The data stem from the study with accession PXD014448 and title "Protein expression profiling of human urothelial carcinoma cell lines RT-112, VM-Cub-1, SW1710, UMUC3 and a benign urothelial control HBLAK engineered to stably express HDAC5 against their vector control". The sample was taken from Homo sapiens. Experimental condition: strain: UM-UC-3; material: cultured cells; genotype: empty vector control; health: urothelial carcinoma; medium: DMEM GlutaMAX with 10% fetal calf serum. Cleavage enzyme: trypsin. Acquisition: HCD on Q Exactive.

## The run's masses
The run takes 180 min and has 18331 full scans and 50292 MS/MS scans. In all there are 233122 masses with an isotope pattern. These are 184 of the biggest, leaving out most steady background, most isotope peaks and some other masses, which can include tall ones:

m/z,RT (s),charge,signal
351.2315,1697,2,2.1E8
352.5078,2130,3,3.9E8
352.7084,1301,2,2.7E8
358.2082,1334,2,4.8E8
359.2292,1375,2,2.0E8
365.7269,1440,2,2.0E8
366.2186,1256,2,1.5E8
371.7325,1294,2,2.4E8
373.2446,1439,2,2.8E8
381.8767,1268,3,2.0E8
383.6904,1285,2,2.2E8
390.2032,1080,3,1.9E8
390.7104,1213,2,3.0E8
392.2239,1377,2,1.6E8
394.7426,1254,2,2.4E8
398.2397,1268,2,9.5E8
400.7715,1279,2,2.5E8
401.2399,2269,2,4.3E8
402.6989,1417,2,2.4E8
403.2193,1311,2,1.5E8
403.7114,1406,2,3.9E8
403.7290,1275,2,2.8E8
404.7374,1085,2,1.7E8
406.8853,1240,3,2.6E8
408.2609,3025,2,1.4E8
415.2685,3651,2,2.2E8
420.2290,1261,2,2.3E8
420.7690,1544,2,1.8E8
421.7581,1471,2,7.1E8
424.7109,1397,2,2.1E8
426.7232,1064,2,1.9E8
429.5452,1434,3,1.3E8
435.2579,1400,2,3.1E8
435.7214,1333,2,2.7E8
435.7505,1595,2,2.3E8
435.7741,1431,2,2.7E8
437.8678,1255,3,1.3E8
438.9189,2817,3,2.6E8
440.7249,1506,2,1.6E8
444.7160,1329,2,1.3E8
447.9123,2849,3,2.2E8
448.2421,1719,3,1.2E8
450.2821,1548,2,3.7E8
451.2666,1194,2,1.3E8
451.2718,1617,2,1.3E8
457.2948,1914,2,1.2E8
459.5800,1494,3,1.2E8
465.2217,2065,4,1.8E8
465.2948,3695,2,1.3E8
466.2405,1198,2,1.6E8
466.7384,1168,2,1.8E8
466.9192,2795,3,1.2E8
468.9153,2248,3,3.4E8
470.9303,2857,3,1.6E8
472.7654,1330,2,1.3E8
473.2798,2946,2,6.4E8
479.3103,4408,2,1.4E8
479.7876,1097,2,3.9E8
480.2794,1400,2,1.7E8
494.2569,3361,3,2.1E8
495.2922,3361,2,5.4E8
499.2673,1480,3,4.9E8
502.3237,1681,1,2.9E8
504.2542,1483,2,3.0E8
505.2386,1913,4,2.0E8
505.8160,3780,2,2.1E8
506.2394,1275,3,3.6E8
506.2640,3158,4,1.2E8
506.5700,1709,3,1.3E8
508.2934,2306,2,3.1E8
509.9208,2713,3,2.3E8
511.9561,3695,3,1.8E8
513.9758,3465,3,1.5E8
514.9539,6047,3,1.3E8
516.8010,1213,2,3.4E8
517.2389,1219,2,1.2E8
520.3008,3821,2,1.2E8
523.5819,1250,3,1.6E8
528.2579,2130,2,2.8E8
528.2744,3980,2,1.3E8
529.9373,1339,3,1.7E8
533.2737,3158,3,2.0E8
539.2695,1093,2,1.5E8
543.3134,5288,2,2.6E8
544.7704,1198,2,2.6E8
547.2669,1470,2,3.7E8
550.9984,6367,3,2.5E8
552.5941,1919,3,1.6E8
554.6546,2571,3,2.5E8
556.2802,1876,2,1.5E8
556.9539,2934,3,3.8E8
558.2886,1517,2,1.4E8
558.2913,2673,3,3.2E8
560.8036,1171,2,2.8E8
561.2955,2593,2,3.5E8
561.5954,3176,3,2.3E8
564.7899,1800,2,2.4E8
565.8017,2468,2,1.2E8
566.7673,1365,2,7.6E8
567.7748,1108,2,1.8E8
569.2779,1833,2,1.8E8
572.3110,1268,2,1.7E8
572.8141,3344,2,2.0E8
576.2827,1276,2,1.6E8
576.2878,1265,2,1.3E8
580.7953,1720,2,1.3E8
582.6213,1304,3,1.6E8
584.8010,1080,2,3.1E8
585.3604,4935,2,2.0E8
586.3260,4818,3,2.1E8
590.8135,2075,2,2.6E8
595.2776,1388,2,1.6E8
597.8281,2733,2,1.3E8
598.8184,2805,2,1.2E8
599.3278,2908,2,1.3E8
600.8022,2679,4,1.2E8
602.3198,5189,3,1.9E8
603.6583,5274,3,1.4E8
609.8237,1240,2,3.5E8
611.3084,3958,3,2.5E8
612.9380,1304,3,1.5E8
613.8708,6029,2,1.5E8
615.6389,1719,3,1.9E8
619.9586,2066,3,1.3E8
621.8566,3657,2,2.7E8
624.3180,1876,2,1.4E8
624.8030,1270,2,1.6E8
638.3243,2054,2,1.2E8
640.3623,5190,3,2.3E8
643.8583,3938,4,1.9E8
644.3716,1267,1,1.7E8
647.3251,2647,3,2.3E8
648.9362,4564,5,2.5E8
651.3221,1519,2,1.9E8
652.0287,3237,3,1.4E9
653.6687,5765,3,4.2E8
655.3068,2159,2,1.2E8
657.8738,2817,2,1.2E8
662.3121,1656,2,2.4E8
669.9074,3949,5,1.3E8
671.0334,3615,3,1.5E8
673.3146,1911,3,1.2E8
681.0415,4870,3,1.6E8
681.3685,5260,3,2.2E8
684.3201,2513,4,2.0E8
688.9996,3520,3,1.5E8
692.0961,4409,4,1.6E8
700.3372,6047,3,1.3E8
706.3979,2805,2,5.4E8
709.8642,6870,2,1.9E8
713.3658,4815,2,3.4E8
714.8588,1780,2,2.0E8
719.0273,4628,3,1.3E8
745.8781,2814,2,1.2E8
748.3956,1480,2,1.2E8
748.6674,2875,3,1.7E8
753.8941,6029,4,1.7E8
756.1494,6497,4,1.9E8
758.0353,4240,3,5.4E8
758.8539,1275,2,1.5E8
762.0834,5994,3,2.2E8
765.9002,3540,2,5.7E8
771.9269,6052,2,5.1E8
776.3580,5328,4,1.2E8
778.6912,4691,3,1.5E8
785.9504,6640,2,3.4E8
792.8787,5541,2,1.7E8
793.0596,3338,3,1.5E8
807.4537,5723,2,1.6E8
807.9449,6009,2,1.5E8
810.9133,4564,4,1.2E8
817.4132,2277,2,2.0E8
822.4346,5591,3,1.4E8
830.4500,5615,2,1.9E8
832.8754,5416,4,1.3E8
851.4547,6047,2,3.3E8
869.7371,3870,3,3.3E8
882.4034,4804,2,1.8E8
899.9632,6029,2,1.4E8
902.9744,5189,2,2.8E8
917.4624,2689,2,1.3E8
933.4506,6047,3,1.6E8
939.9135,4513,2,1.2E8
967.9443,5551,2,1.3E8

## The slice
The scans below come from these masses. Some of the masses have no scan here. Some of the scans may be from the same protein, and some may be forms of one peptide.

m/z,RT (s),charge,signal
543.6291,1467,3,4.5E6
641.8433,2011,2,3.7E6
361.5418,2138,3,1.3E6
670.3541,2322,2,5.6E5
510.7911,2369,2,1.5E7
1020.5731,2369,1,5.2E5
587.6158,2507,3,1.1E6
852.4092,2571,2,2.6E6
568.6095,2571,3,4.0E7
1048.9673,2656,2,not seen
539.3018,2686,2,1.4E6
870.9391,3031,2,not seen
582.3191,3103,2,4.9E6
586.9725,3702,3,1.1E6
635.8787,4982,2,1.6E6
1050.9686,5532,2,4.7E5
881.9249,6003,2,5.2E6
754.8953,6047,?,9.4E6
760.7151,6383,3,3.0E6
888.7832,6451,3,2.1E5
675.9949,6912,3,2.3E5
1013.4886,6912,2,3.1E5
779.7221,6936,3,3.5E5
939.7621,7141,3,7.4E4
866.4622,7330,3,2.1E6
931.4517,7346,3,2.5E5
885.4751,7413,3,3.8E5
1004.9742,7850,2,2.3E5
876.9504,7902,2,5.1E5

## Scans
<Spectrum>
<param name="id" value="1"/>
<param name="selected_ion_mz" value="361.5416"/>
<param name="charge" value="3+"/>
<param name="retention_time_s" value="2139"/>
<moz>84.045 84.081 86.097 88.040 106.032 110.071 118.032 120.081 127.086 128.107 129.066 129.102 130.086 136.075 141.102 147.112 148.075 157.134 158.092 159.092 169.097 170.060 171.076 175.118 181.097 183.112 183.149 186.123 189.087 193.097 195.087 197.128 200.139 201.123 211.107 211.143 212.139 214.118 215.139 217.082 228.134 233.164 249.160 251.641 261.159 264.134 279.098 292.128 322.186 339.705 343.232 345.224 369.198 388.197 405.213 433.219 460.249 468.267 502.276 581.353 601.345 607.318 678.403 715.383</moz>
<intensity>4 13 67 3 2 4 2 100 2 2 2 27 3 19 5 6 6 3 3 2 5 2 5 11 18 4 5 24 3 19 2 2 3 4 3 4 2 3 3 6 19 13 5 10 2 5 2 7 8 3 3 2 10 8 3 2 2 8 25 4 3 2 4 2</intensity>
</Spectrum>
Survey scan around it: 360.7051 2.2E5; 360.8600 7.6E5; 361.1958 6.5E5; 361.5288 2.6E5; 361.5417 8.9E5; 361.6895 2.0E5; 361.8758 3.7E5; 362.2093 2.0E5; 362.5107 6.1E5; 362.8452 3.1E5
Leading candidate: (+57.02)-YALPLVGHR
Probability correct: 70%
Competing matches: something unlisted - 30%
Explained peaks:
* 86.10 = immonium L/I
* 110.07 = immonium H
* 136.08 = immonium Y
* 158.09 = y1-NH3
* 175.12 = y1
* 193.10 = a1
* 264.13 = a2
* 292.13 = b2
* 339.71 = y6 2+
* 369.20 = y3
* 405.21 = b3
* 468.27 = y4
* 581.35 = y5
* 678.40 = y6

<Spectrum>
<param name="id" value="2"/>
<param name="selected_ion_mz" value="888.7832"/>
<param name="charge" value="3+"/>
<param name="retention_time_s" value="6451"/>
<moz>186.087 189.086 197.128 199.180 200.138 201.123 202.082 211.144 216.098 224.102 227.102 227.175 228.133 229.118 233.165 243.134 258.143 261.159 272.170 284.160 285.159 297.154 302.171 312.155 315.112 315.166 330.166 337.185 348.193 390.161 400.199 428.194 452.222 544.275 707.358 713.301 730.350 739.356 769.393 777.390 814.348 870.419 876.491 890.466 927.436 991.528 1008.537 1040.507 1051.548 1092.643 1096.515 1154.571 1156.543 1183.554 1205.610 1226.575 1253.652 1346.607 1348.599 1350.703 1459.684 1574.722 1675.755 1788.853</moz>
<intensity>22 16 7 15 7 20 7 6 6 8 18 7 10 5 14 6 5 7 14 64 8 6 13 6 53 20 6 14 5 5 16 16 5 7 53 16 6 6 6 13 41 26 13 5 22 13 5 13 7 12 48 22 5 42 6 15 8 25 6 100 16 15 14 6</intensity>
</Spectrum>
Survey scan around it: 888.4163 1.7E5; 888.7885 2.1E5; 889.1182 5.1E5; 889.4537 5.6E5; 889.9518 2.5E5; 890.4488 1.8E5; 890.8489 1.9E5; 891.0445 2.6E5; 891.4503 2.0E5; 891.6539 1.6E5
Leading candidate: STLINSLFLTDLYSPEYPGPSH(+57.02)R
Probability correct: 65%
Competing matches: something unlisted - 35%
Explained peaks:
* 189.09 = b2
* 284.16 = b3-H2O
* 297.15 = internal INS-H2O
* 302.17 = b3
* 312.16 = internal LTD-H2O
* 315.17 = internal INS
* 330.17 = internal LTD
* 348.19 = internal SLF
* 707.36 = y6
* 730.35 = y12 2+
* 870.42 = y7
* 1096.52 = y9
* 1183.55 = y10
* 1346.61 = y11
* 1459.68 = y12
* 1574.72 = y13
* 1675.76 = y14
* 1788.85 = y15

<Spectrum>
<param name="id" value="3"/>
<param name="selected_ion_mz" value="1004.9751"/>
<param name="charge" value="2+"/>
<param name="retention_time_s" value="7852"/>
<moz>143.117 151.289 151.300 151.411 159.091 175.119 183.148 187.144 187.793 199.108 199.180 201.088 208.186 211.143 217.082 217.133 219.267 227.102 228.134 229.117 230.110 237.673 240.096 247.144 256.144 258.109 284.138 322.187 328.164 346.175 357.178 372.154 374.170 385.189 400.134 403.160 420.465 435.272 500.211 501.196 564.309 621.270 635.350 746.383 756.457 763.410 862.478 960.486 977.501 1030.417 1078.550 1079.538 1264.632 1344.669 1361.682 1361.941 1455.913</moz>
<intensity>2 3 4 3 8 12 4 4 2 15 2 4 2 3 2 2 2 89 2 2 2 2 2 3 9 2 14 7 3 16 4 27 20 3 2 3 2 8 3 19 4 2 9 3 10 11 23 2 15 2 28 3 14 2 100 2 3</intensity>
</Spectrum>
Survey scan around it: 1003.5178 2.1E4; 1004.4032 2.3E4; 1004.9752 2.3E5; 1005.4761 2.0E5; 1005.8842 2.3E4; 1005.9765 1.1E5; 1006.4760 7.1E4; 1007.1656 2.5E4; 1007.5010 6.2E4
Leading candidate: (-17.03)-QYPEFPWTDVQAEIFR
Probability correct: 99%
Explained peaks:
* 159.09 = immonium W
* 175.12 = y1
* 199.11 = internal PE-CO
* 201.09 = internal AE
* 217.08 = internal TD
* 227.10 = internal PE
* 228.13 = internal VQ
* 256.14 = internal PW-CO
* 284.14 = internal PW
* 322.19 = y2
* 372.15 = b3
* 374.17 = internal PEF
* 385.19 = internal PWT
* 403.16 = internal WTD
* 435.27 = y3
* 500.21 = internal PWTD
* 501.20 = b4
* 564.31 = y4
* 635.35 = y5
* 746.38 = y6-NH3
* 763.41 = y6
* 862.48 = y7
* 960.49 = y8-NH3
* 977.50 = y8
* 1078.55 = y9
* 1264.63 = y10
* 1344.67 = y11-NH3
* 1361.68 = y11

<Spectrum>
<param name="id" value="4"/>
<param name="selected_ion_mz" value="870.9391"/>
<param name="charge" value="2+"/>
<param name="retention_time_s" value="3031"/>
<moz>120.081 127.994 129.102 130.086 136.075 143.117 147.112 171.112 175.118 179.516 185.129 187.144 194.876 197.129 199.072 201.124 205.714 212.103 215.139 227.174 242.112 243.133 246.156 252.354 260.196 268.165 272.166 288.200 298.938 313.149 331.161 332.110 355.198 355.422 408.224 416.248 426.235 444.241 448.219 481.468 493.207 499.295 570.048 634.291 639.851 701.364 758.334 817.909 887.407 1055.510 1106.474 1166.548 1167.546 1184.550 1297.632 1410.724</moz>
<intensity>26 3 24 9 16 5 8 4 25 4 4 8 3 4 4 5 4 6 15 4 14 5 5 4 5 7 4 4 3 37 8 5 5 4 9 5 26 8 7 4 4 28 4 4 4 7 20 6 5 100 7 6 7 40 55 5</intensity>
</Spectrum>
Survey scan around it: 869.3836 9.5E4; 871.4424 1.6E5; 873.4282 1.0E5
Leading candidate: ASATIIEPAGESDNPLR
Probability correct: 99%
Explained peaks:
* 175.12 = y1
* 187.14 = internal TI-CO
* 197.13 = internal TI-H2O
* 212.10 = b3-H2O
* 215.14 = internal TI
* 227.17 = internal II
* 243.13 = internal IE
* 288.20 = y2
* 313.15 = b4-H2O
* 331.16 = b4
* 332.11 = internal ESD
* 416.25 = a5
* 426.24 = b5-H2O
* 444.24 = b5
* 499.30 = y4
* 701.36 = y6
* 887.41 = y8
* 1055.51 = y10
* 1166.55 = y11-H2O
* 1167.55 = y11-NH3
* 1184.55 = y11
* 1297.63 = y12
* 1410.72 = y13

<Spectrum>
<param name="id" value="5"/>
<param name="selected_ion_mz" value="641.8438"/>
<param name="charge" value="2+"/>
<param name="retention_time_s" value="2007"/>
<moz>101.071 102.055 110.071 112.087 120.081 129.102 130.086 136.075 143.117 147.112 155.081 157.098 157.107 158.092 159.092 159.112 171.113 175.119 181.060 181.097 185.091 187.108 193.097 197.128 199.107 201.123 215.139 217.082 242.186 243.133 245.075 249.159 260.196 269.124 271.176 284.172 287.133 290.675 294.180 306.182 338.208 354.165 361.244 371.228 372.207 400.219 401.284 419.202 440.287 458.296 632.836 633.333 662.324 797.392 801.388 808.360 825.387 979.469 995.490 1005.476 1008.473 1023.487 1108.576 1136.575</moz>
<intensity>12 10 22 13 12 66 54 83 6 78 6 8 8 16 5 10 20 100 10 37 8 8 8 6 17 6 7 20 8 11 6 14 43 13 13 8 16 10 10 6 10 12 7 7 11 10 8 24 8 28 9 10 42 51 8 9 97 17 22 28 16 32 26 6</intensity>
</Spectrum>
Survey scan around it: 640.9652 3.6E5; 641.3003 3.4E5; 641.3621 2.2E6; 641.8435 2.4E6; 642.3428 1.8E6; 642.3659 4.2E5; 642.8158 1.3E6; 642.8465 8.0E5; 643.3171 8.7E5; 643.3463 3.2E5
Leading candidate: RFDVSGYPTLK
Probability correct: 50%
Competing matches: RFDVSGYPTIK - 50%
These differ only by I and L, which have the same mass.
Explained peaks (top candidate):
* 112.09 = immonium R-NH3
* 120.08 = immonium F
* 129.10 = y1-H2O
* 130.09 = y1-NH3
* 136.08 = immonium Y
* 147.11 = y1
* 159.11 = internal VS-CO
* 171.11 = internal PT-CO
* 181.10 = internal PT-H2O
* 187.11 = internal VS
* 197.13 = internal TL-H2O
* 199.11 = internal PT
* 215.14 = internal TL
* 242.19 = y2-H2O
* 260.20 = y2
* 361.24 = y3
* 419.20 = b3
* 440.29 = y4-H2O
* 458.30 = y4
* 632.84 = parent-H2O 2+
* 633.33 = parent-NH3 2+
* 662.32 = b6
* 797.39 = a7
* 808.36 = b7-NH3
* 825.39 = b7
* 995.49 = a9
* 1005.48 = b9-H2O
* 1023.49 = b9
* 1108.58 = a10
* 1136.58 = b10

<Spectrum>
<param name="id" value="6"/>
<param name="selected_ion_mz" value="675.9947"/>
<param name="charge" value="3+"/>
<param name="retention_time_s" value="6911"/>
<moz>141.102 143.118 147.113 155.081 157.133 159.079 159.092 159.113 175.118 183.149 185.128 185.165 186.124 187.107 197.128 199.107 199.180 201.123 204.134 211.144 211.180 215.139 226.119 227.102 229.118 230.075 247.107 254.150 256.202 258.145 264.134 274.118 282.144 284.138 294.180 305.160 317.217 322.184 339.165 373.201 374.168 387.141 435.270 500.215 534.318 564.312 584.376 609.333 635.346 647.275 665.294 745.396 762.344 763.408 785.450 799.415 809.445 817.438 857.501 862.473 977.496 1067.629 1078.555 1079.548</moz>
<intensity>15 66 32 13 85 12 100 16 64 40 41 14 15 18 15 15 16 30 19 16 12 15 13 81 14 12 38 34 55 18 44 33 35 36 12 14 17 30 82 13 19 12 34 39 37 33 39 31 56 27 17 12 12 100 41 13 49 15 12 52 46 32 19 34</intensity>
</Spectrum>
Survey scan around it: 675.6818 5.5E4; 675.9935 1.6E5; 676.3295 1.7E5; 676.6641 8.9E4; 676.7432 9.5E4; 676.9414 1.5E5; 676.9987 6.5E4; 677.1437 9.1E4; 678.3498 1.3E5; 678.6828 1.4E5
Against scan 3, the neutral mass is about 17.03 Da heavier. Shared peaks include scan 3's y2, y3, y4, y5, y6, y7, y8 and y9.
Leading candidate: QYPEFPWTDVQAEIFR
Probability correct: 99%
Explained peaks:
* 159.09 = immonium W
* 175.12 = y1
* 264.13 = a2
* 274.12 = b2-H2O
* 305.16 = y2-NH3
* 322.18 = y2
* 373.20 = y6-H2O 2+
* 374.17 = internal PEF
* 435.27 = y3
* 500.22 = b4-H2O
* 564.31 = y4
* 635.35 = y5
* 647.28 = b5-H2O
* 665.29 = b5
* 745.40 = y6-H2O
* 762.34 = b6
* 763.41 = y6
* 862.47 = y7
* 977.50 = y8
* 1078.56 = y9

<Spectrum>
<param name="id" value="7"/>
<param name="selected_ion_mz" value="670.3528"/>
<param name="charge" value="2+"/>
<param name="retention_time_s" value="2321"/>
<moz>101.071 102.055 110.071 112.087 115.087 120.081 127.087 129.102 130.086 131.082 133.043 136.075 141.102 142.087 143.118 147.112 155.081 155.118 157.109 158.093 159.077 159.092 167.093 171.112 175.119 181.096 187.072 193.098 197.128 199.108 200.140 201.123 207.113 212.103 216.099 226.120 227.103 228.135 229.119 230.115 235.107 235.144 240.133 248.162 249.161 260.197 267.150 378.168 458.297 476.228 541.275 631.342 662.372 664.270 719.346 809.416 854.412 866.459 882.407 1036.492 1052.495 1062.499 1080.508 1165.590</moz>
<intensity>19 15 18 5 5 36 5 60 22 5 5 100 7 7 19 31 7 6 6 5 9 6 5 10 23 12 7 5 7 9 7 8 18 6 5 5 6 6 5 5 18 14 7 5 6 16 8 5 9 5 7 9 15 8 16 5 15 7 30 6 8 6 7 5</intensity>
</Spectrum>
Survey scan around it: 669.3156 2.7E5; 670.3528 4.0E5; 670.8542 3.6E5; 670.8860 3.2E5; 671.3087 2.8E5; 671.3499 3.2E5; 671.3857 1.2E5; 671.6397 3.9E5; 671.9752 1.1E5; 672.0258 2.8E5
Leading candidate: (+57.02)-RFDVSGYPTLK
Probability correct: 45%
Competing matches: RFD(+57.02)VSGYPTLK - 15%; RFD(+57.02)VSGYPTIK - 15%; something unlisted - 25%
Explained peaks (top candidate):
* 112.09 = immonium R-NH3
* 120.08 = immonium F
* 129.10 = y1-H2O
* 130.09 = y1-NH3
* 136.08 = immonium Y
* 147.11 = y1
* 260.20 = y2
* 458.30 = y4
* 476.23 = b3
* 719.35 = b6
* 854.41 = a7
* 882.41 = b7
* 1062.50 = b9-H2O
* 1080.51 = b9

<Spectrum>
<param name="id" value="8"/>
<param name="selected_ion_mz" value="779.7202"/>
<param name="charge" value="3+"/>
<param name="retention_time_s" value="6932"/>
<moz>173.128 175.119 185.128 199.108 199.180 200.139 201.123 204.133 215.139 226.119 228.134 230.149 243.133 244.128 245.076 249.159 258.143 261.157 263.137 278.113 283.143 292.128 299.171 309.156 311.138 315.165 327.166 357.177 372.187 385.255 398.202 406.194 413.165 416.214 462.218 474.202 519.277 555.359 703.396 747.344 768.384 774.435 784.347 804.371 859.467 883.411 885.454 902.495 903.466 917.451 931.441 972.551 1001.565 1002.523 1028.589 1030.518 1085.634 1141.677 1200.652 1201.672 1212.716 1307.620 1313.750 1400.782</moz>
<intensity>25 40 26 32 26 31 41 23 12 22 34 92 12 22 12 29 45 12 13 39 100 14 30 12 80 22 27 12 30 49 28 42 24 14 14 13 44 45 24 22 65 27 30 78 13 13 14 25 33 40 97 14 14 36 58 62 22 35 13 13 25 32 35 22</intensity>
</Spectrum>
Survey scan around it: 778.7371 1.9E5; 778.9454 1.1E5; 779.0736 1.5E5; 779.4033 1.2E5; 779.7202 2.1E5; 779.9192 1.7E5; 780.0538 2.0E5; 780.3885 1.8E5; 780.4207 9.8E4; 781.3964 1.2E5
Leading candidate: (+57.02)-RFFPYYVYNIIGGLDEEGK
Probability correct: 65%
Competing matches: something unlisted - 35%
Explained peaks:
* 204.13 = y2
* 228.13 = internal IGG
* 315.17 = y3-H2O
* 462.22 = y4
* 747.34 = y7
* 768.38 = b5
* 804.37 = y8
* 917.45 = y9
* 931.44 = b6
* 1030.52 = b7
* 1307.62 = b9

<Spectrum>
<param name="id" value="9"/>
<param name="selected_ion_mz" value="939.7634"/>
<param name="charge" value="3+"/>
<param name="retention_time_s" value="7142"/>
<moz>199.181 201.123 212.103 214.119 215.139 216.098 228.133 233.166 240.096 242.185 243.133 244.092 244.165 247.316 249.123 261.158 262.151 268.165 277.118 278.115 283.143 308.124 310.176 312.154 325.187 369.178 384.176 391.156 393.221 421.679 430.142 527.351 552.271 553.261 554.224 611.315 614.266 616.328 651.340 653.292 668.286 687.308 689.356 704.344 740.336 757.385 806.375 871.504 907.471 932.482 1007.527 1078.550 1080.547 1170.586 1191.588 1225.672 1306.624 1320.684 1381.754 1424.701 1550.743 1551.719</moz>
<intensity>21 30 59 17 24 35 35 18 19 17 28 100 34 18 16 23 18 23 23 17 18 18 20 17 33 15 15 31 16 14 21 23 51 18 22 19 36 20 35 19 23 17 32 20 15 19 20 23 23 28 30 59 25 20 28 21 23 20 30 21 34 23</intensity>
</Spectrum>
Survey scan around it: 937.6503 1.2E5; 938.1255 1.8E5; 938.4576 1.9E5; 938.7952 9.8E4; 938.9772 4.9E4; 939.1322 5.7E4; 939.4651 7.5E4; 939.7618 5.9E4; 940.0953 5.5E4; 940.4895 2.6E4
Leading candidate: (+57.02)-GEFYVIEYAAC(+57.02)DATYNEIVTFER
Probability correct: 40%
Competing matches: something unlisted - 60%
Explained peaks:
* 216.10 = a2
* 244.09 = b2
* 391.16 = b3
* 552.27 = y4
* 554.22 = b4
* 651.34 = y5
* 653.29 = b5
* 1007.53 = y8
* 1170.59 = y9

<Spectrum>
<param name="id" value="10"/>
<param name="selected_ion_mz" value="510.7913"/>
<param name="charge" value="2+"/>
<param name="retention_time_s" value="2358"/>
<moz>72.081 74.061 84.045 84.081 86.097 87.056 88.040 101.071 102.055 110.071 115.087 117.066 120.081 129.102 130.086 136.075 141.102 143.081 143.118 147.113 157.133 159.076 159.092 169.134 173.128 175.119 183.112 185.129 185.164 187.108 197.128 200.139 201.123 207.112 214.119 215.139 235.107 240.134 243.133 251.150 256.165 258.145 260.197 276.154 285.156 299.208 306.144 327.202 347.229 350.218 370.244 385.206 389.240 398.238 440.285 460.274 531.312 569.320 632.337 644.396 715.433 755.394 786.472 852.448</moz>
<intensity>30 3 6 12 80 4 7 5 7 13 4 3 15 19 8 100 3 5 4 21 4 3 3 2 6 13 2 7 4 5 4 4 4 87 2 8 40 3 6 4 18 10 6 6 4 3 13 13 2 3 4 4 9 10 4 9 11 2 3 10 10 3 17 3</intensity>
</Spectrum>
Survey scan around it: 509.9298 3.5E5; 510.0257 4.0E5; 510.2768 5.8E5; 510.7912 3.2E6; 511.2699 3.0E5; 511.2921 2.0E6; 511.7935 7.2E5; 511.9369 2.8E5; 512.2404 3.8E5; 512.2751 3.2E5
Leading candidate: AYAALAALEK
Probability correct: 99%
Explained peaks:
* 84.05 = immonium E-H2O
* 84.08 = immonium K-NH3
* 86.10 = immonium L/I
* 102.06 = immonium E
* 115.09 = internal AA-CO
* 129.10 = y1-H2O
* 130.09 = y1-NH3
* 136.08 = immonium Y
* 143.08 = internal AA
* 147.11 = y1
* 157.13 = internal AL-CO
* 185.13 = internal AL
* 207.11 = a2
* 215.14 = internal LE-CO
* 235.11 = b2
* 243.13 = internal LE
* 256.17 = internal AAL
* 258.15 = y2-H2O
* 276.15 = y2
* 306.14 = b3
* 327.20 = internal AALA
* 385.21 = internal AALE
* 389.24 = y3
* 460.27 = y4
* 531.31 = y5
* 632.34 = b7
* 644.40 = y6
* 715.43 = y7
* 786.47 = y8

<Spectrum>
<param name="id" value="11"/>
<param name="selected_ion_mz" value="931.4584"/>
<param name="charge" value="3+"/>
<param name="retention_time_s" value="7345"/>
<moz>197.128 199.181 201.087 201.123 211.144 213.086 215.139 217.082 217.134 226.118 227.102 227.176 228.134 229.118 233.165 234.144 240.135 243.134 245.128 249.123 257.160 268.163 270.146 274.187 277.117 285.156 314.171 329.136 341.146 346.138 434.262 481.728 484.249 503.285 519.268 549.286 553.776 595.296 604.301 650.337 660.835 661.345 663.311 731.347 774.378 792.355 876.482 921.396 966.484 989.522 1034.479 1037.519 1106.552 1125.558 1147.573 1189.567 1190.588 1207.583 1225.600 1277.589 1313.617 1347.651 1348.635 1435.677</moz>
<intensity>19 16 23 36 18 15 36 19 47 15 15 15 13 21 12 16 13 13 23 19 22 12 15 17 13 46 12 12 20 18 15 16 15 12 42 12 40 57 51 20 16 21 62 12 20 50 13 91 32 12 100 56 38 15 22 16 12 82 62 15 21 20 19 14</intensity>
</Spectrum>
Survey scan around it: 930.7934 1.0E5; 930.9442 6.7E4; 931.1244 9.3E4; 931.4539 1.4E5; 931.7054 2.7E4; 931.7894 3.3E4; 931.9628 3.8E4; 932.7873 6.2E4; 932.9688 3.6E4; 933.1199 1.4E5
Leading candidate: NILKM(+15.99)AEDEAETIGNLIEEC(+57.02)GGLEK
Probability correct: 90%
Explained peaks:
* 228.13 = b2
* 285.16 = internal IGN
* 503.29 = y5
* 663.31 = y6
* 792.36 = y7
* 921.40 = y8
* 1034.48 = y9
* 1147.57 = y10

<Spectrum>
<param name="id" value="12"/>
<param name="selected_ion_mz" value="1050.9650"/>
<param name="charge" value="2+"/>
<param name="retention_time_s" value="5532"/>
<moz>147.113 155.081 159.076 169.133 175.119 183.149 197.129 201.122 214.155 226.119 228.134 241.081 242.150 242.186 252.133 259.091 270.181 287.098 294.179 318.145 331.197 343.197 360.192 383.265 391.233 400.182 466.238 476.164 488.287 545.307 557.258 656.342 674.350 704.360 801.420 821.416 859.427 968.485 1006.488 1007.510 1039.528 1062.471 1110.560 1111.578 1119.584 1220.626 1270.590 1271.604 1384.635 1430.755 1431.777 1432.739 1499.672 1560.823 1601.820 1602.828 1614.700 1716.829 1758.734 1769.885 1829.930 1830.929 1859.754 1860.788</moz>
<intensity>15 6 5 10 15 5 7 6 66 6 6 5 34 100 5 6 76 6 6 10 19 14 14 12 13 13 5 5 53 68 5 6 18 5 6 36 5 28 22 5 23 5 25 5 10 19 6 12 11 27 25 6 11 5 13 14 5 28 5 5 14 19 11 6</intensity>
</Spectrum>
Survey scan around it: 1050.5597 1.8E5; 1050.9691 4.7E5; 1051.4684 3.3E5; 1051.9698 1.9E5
Leading candidate: (+57.02)-LATGSDDNC(+57.02)AAFFEGPPFK
Probability correct: 70%
Competing matches: something unlisted - 30%
Explained peaks:
* 147.11 = y1
* 155.08 = internal GP
* 159.08 = internal TG
* 214.16 = a2
* 242.15 = b2
* 252.13 = internal GPP
* 294.18 = y2
* 343.20 = b3
* 391.23 = y3
* 488.29 = y4
* 545.31 = y5
* 656.34 = y6-H2O
* 674.35 = y6
* 821.42 = y7
* 968.49 = y8
* 1039.53 = y9
* 1110.56 = y10
* 1270.59 = y11
* 1384.64 = y12
* 1499.67 = y13
* 1614.70 = y14
* 1758.73 = y16

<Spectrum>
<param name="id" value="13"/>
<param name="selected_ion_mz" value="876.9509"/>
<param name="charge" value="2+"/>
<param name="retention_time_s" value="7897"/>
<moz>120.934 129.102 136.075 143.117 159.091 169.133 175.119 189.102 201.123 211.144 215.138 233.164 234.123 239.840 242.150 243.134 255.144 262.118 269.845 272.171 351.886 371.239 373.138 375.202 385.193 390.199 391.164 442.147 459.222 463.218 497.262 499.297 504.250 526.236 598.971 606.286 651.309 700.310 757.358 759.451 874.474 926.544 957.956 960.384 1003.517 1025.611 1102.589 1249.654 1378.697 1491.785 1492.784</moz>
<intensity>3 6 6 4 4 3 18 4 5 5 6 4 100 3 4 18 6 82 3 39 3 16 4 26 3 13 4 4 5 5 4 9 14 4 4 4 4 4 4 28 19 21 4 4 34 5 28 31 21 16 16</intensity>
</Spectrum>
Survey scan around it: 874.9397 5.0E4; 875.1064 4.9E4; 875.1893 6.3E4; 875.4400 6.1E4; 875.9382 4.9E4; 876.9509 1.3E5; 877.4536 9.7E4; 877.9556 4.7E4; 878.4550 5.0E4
Leading candidate: (+57.02)-GFLEFVEDFIQVPR
Probability correct: 70%
Competing matches: something unlisted - 30%
Explained peaks:
* 175.12 = y1
* 215.14 = internal LE-CO
* 234.12 = a2
* 242.15 = internal IQ
* 243.13 = internal LE
* 255.14 = y2-NH3
* 262.12 = b2
* 272.17 = y2
* 371.24 = y3
* 375.20 = b3
* 390.20 = internal FLE
* 499.30 = y4
* 651.31 = b5
* 759.45 = y6
* 874.47 = y7
* 1003.52 = y8
* 1102.59 = y9
* 1249.65 = y10
* 1378.70 = y11
* 1491.79 = y12
* 1492.78 = y12 isotope

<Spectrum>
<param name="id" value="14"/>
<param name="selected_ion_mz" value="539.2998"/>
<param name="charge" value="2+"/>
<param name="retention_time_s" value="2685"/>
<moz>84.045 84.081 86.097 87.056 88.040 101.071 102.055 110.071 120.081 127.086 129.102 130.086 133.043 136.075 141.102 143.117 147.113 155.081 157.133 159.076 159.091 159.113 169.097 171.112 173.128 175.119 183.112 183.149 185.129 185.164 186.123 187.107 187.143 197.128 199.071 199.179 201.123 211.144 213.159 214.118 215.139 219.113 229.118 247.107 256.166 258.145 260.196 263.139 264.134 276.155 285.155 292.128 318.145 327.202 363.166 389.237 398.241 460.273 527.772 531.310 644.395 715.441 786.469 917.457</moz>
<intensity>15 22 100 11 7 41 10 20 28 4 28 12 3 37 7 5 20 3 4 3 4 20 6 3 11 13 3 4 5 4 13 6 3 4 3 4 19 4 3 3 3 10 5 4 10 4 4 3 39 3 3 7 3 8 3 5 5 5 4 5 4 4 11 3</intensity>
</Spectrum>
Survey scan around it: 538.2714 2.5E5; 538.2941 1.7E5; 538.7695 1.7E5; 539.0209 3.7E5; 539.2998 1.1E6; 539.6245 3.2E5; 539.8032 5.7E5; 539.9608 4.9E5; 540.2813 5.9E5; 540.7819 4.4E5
Relative to scan 10, this peptide measures about 57.02 Da heavier. The peaks in common include that scan's y1, y2, y3, y4, y5, y6, y7 and y8. Shifted by that mass: that scan's b2 to 292.13, b3 to 363.17.
Leading candidate: (+57.02)-AYAALAALEK
Probability correct: 70%
Competing matches: something unlisted - 30%
Explained peaks:
* 84.05 = immonium E-H2O
* 84.08 = immonium K-NH3
* 86.10 = immonium L/I
* 101.07 = a1
* 102.06 = immonium E
* 129.10 = y1-H2O
* 130.09 = y1-NH3
* 136.08 = immonium Y
* 147.11 = y1
* 157.13 = internal AL-CO
* 185.13 = internal AL
* 256.17 = internal AAL
* 258.15 = y2-H2O
* 264.13 = a2
* 276.16 = y2
* 292.13 = b2
* 327.20 = internal AALA
* 363.17 = b3
* 389.24 = y3
* 460.27 = y4
* 531.31 = y5
* 644.40 = y6
* 715.44 = y7
* 786.47 = y8

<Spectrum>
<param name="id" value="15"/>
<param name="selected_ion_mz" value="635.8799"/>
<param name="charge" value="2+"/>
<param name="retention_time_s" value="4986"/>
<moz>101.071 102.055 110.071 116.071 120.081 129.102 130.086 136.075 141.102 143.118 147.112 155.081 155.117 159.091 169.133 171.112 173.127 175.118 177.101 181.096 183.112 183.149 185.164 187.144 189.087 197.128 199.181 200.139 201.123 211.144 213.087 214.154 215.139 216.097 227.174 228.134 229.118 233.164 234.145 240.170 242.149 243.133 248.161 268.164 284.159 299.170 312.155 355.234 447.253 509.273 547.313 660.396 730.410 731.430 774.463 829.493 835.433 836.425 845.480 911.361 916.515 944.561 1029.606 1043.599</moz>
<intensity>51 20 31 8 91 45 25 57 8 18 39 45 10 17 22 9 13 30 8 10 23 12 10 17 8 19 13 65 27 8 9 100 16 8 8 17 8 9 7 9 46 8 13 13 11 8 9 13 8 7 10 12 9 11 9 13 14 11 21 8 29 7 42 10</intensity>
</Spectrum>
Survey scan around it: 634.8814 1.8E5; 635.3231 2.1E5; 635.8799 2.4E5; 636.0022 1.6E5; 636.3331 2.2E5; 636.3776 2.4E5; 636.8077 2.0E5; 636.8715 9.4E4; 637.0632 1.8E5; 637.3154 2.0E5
Leading candidate: (+57.02)-ALLANALTSALR
Probability correct: 65%
Competing matches: something unlisted - 35%
Explained peaks:
* 101.07 = a1
* 175.12 = y1
* 214.15 = a2
* 242.15 = b2
* 299.17 = internal LAN
* 355.23 = b3
* 547.31 = y5
* 660.40 = y6
* 731.43 = y7
* 845.48 = y8
* 916.52 = y9
* 1029.61 = y10

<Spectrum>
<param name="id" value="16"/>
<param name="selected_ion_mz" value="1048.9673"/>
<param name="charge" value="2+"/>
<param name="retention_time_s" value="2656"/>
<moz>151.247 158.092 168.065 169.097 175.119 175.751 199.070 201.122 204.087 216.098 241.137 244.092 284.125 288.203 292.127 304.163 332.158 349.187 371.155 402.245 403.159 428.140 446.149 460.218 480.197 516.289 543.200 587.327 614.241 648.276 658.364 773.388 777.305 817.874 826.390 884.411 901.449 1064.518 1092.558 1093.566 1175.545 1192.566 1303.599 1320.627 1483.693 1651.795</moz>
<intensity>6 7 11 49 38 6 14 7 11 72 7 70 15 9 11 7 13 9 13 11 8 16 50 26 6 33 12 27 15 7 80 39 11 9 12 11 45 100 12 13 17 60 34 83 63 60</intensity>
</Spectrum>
Leading candidate: (+57.02)-GESDPAYQQYQDAANNLR
Probability correct: 70%
Competing matches: something unlisted - 30%
Explained peaks:
* 158.09 = y1-NH3
* 169.10 = internal PA
* 175.12 = y1
* 216.10 = a2
* 244.09 = b2
* 284.13 = internal DPA
* 288.20 = y2
* 292.13 = internal YQ
* 332.16 = internal PAY
* 371.16 = internal SDPA
* 402.25 = y3
* 428.14 = b4-H2O
* 446.15 = b4
* 460.22 = internal PAYQ
* 516.29 = y4
* 543.20 = b5
* 587.33 = y5
* 614.24 = b6
* 658.36 = y6
* 773.39 = y7
* 777.31 = b7
* 817.87 = y14-NH3 2+
* 826.39 = y14 2+
* 884.41 = y8-NH3
* 901.45 = y8
* 1064.52 = y9
* 1175.55 = y10-NH3
* 1192.57 = y10
* 1303.60 = y11-NH3
* 1320.63 = y11
* 1483.69 = y12
* 1651.80 = y14

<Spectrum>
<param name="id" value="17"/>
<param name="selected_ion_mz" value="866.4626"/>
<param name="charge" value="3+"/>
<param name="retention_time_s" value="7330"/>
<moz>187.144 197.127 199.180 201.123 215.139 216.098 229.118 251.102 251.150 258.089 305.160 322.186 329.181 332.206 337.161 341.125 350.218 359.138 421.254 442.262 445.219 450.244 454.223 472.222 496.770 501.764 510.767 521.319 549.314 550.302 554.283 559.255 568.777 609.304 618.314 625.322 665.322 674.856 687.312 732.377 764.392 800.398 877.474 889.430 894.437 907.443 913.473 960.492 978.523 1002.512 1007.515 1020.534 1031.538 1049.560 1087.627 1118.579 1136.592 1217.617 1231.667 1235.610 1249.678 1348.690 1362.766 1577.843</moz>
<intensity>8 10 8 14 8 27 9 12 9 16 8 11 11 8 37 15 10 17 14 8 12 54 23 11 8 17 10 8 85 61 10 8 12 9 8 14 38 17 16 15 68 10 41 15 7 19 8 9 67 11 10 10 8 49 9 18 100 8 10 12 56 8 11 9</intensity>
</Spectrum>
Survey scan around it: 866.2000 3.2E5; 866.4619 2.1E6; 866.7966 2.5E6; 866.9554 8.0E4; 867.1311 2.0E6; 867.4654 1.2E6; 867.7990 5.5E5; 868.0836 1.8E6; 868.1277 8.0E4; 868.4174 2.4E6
Leading candidate: AQHIVPC(+57.02)TISQLLSATLVDEVFR
Probability correct: 99%
Explained peaks:
* 187.14 = internal TI-CO
* 197.13 = internal VP
* 201.12 = internal IS
* 215.14 = internal TI
* 216.10 = internal SQ
* 229.12 = internal EV
* 251.15 = internal HI
* 258.09 = internal PC(+57.02)
* 305.16 = y2-NH3
* 322.19 = y2
* 329.18 = internal ISQ
* 337.16 = b3
* 341.13 = internal PC(+57.02)T-H2O
* 350.22 = internal HIV
* 359.14 = internal PC(+57.02)T
* 421.25 = y3
* 442.26 = internal ISQL
* 445.22 = b8-H2O 2+
* 450.24 = b4
* 454.22 = b8 2+
* 472.22 = internal PC(+57.02)TI
* 501.76 = b9-H2O 2+
* 510.77 = b9 2+
* 521.32 = a5
* 549.31 = b5
* 550.30 = y4
* 554.28 = b10 2+
* 559.26 = internal PC(+57.02)TIS
* 609.30 = b11-H2O 2+
* 618.31 = b11 2+
* 665.32 = y5
* 674.86 = b12 2+
* 687.31 = internal PC(+57.02)TISQ
* 764.39 = y6
* 877.47 = y7
* 889.43 = b8-H2O
* 907.44 = b8
* 978.52 = y8
* 1002.51 = b9-H2O
* 1020.53 = b9
* 1049.56 = y9
* 1118.58 = y10-H2O
* 1136.59 = y10
* 1217.62 = b11-H2O
* 1231.67 = y11-H2O
* 1235.61 = b11
* 1249.68 = y11
* 1348.69 = b12
* 1362.77 = y12
* 1577.84 = y14

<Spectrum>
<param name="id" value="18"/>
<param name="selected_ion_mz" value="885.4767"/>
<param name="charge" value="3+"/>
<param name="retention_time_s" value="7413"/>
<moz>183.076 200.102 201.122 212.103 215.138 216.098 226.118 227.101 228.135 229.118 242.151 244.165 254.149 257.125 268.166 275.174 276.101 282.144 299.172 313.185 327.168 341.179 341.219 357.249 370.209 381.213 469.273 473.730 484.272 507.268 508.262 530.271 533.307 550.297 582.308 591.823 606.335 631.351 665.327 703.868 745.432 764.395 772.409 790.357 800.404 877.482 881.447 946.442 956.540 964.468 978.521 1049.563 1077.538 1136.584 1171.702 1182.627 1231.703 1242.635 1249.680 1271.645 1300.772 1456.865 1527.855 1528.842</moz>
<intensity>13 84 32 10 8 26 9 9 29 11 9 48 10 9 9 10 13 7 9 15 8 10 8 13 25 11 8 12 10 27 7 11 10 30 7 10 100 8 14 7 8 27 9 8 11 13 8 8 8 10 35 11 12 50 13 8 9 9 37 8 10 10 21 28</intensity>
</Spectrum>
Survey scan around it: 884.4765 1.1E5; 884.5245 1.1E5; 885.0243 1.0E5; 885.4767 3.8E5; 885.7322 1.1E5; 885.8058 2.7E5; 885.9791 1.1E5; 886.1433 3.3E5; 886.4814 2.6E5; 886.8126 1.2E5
Leading candidate: (+57.02)-AQHIVPC(+57.02)TISQLLSATLVDEVFR
Probability correct: 20%
Competing matches: AQH(+57.02)IVPC(+57.02)TISQLLSATLVDEVFR - 15%; something unlisted - 65%
Localization is not certain.
Explained peaks (top candidate):
* 257.13 = b2
* 473.73 = b8-H2O 2+
* 507.27 = b4
* 530.27 = b9-H2O 2+
* 550.30 = y4
* 606.34 = b5
* 665.33 = y5
* 764.40 = y6
* 877.48 = y7
* 964.47 = b8
* 978.52 = y8
* 1049.56 = y9
* 1077.54 = b9
* 1136.58 = y10
* 1249.68 = y11

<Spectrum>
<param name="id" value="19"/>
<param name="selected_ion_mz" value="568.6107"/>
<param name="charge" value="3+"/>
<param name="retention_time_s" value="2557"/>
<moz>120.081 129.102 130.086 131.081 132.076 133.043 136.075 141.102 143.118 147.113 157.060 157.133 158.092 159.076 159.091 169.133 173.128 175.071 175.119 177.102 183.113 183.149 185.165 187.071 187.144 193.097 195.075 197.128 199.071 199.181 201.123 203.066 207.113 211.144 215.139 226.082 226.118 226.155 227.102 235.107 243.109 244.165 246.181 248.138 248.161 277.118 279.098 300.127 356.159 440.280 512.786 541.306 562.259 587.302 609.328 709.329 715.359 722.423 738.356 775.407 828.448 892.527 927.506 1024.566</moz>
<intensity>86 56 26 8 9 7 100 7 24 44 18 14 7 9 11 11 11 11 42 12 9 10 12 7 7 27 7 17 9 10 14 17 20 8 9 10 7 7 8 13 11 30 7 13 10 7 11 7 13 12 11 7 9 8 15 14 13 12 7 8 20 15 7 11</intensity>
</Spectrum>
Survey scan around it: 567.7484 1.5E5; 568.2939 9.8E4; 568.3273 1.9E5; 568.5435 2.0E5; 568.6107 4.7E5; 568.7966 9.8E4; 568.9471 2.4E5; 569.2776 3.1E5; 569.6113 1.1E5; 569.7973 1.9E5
Leading candidate: SDSFENPVLQQHFR
Probability correct: 99%
Explained peaks:
* 120.08 = immonium F
* 158.09 = y1-NH3
* 175.07 = a2
* 175.12 = y1
* 203.07 = b2
* 512.79 = y8 2+
* 587.30 = y4
* 715.36 = y5
* 828.45 = y6
* 927.51 = y7
* 1024.57 = y8

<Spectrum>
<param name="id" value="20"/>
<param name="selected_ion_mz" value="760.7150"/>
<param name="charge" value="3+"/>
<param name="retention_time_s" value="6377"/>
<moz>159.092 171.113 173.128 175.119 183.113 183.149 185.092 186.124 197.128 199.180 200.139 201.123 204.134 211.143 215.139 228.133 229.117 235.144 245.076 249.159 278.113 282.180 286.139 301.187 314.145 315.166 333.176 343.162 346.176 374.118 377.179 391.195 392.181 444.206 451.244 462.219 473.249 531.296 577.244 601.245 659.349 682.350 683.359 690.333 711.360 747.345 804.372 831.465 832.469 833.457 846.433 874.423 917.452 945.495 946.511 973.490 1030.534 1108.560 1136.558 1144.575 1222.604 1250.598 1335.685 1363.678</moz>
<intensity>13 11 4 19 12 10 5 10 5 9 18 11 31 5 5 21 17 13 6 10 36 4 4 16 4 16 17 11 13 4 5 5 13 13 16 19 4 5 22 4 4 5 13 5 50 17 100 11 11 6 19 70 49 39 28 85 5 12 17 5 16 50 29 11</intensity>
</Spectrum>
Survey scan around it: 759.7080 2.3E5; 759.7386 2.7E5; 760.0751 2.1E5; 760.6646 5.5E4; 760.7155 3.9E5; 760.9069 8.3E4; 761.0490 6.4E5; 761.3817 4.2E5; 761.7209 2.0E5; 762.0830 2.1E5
Leading candidate: RFFPYYVYNIIGGLDEEGK
Probability correct: 99%
Explained peaks:
* 171.11 = internal IG
* 186.12 = y2-H2O
* 200.14 = internal NI-CO
* 201.12 = internal LD-CO
* 204.13 = y2
* 228.13 = internal NI
* 229.12 = internal LD
* 245.08 = internal DE
* 278.11 = internal YN
* 286.14 = internal GLD
* 315.17 = y3-H2O
* 333.18 = y3
* 343.16 = internal GGLD
* 374.12 = internal DEE
* 377.18 = internal VYN
* 391.20 = internal YNI
* 444.21 = y4-H2O
* 451.24 = b3
* 462.22 = y4
* 577.24 = y5
* 682.35 = b10 2+
* 690.33 = y6
* 711.36 = b5
* 747.35 = y7
* 804.37 = y8
* 846.43 = a6
* 874.42 = b6
* 917.45 = y9
* 945.50 = a7
* 973.49 = b7
* 1030.53 = y10
* 1108.56 = a8
* 1136.56 = b8
* 1144.58 = y11
* 1222.60 = a9
* 1250.60 = b9
* 1335.69 = a10
* 1363.68 = b10

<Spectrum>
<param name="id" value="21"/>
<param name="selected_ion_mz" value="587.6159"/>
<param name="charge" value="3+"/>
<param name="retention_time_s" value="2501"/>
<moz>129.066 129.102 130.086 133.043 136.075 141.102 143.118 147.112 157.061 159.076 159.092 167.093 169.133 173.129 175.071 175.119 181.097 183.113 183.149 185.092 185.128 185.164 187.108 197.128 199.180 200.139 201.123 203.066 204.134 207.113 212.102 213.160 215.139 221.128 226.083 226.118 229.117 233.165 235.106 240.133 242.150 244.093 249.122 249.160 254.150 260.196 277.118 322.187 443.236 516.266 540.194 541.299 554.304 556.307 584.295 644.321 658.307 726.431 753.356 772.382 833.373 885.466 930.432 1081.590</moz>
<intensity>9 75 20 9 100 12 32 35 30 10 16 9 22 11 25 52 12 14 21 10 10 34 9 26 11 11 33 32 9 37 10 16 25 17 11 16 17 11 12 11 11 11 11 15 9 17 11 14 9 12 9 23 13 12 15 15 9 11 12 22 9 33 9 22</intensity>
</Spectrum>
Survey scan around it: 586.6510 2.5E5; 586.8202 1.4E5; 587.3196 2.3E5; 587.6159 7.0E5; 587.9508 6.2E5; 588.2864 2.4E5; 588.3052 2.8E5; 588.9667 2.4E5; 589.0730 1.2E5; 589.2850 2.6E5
Compared with scan 19, the neutral mass is about 57.02 Da heavier. Recurring here: scan 19's b2 and y1. Shifted by that mass, divided by the ion's charge: scan 19's y4 to 644.32, y5 to 772.38, y6 to 885.47, y8 to 1081.59, y8 2+ to 541.30.
Leading candidate: SDSFENPVLQQH(+57.02)FR
Probability correct: 90%
Explained peaks:
* 175.07 = a2
* 175.12 = y1
* 203.07 = b2
* 322.19 = y2
* 443.24 = y6 2+
* 516.27 = y3
* 541.30 = y8 2+
* 644.32 = y4
* 772.38 = y5
* 885.47 = y6
* 1081.59 = y8

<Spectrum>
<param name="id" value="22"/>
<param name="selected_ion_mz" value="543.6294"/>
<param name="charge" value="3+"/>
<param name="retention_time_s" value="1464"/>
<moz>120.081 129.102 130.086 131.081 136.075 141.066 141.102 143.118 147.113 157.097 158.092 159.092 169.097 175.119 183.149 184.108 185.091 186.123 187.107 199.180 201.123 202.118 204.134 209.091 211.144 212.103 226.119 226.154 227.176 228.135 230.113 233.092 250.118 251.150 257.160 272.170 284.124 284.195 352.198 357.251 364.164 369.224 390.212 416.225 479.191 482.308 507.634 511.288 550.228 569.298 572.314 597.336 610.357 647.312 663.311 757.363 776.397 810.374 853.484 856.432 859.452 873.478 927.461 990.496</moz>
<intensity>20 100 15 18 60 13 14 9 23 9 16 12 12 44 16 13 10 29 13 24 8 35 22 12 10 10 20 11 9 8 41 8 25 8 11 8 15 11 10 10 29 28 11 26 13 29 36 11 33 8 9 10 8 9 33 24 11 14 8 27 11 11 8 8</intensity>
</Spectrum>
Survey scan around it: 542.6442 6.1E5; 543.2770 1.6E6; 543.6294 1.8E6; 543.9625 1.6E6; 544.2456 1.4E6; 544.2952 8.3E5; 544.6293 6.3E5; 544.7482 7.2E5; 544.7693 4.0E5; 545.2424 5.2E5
Leading candidate: (+57.02)-DKPLKDVIIADC(+57.02)GK
Probability correct: 65%
Competing matches: DK(+57.02)PLKDVIIADC(+57.02)GK - 10%; something unlisted - 25%
Localization is not certain.
Explained peaks (top candidate):
* 129.10 = y1-H2O
* 130.09 = y1-NH3
* 147.11 = y1
* 186.12 = y2-H2O
* 187.11 = y2-NH3
* 204.13 = y2
* 284.12 = b2-NH3
* 364.16 = y3
* 479.19 = y4
* 511.29 = b4
* 550.23 = y5
* 663.31 = y6
* 776.40 = y7
* 853.48 = b7
* 990.50 = y9

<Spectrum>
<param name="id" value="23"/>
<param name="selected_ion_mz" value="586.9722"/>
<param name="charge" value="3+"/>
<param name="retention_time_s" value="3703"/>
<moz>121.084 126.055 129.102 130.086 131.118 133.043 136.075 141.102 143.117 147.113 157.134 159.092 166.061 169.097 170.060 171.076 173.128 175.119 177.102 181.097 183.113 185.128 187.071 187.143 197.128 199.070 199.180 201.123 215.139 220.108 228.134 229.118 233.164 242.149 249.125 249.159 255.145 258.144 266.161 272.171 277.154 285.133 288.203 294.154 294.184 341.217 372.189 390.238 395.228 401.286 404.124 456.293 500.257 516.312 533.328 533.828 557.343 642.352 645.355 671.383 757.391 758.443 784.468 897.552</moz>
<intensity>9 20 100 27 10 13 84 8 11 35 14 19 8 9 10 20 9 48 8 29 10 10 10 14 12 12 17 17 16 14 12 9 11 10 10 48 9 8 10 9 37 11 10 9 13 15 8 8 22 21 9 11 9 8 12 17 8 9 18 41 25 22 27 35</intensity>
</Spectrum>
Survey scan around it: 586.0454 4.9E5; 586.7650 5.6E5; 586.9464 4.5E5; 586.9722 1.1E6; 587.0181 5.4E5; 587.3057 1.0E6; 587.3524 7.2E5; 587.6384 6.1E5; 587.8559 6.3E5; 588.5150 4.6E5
Leading candidate: (+57.02)-VHFEESSKLEDLLR
Probability correct: 55%
Competing matches: VH(+57.02)FEESSKLEDLLR - 10%; something unlisted - 35%
Localization is not certain.
Explained peaks (top candidate):
* 129.10 = a1
* 175.12 = y1
* 266.16 = a2
* 288.20 = y2
* 294.15 = b2
* 401.29 = y3
* 516.31 = y4
* 645.36 = y5
* 758.44 = y6

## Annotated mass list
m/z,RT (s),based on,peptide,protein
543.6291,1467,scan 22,(+57.02)-DKPLKDVIIADC(+57.02)GK (uncertain),"PPIB, if the peptide is right"
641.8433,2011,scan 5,RFDVSGYPTLK (I or L uncertain),PDIA4
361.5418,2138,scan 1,(+57.02)-YALPLVGHR (uncertain),"PDIA4, if the peptide is right"
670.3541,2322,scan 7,(+57.02)-RFDVSGYPTLK (only a guess),"PDIA4, if the peptide is right"
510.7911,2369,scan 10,AYAALAALEK,ILF3
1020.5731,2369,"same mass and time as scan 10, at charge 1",AYAALAALEK,ILF3
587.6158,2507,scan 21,SDSFENPVLQQH(+57.02)FR,XRCC6
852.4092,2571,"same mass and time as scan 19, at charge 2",SDSFENPVLQQHFR,XRCC6
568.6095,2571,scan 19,SDSFENPVLQQHFR,XRCC6
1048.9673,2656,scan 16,(+57.02)-GESDPAYQQYQDAANNLR (uncertain),"PDIA4, if the peptide is right"
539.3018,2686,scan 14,(+57.02)-AYAALAALEK (uncertain),"ILF3, if the peptide is right"
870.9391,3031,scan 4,ASATIIEPAGESDNPLR,INTS4
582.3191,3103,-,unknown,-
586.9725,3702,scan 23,(+57.02)-VHFEESSKLEDLLR (uncertain),"XRCC6, if the peptide is right"
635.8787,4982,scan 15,(+57.02)-ALLANALTSALR (uncertain),"TMEM33, if the peptide is right"
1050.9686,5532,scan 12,(+57.02)-LATGSDDNC(+57.02)AAFFEGPPFK (uncertain),"WDR1, if the peptide is right"
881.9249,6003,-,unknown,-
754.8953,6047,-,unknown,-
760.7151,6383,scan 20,RFFPYYVYNIIGGLDEEGK,PSMB1
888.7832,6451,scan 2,STLINSLFLTDLYSPEYPGPSH(+57.02)R (uncertain),"SEPTIN7, if the peptide is right"
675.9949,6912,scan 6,QYPEFPWTDVQAEIFR,TTLL12
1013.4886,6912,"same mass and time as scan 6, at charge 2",QYPEFPWTDVQAEIFR,TTLL12
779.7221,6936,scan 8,(+57.02)-RFFPYYVYNIIGGLDEEGK (uncertain),"PSMB1, if the peptide is right"
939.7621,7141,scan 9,(+57.02)-GEFYVIEYAAC(+57.02)DATYNEIVTFER (only a guess),"FXR1, if the peptide is right"
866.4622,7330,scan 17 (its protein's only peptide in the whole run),AQHIVPC(+57.02)TISQLLSATLVDEVFR,RPA2 (rests on one peptide)
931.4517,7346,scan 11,NILKM(+15.99)AEDEAETIGNLIEEC(+57.02)GGLEK,KPNA4
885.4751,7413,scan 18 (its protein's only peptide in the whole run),(+57.02)-AQHIVPC(+57.02)TISQLLSATLVDEVFR (only a guess),"RPA2, if the peptide is right (rests on one peptide)"
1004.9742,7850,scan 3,(-17.03)-QYPEFPWTDVQAEIFR,TTLL12
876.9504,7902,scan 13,(+57.02)-GFLEFVEDFIQVPR (uncertain),"FXR1, if the peptide is right"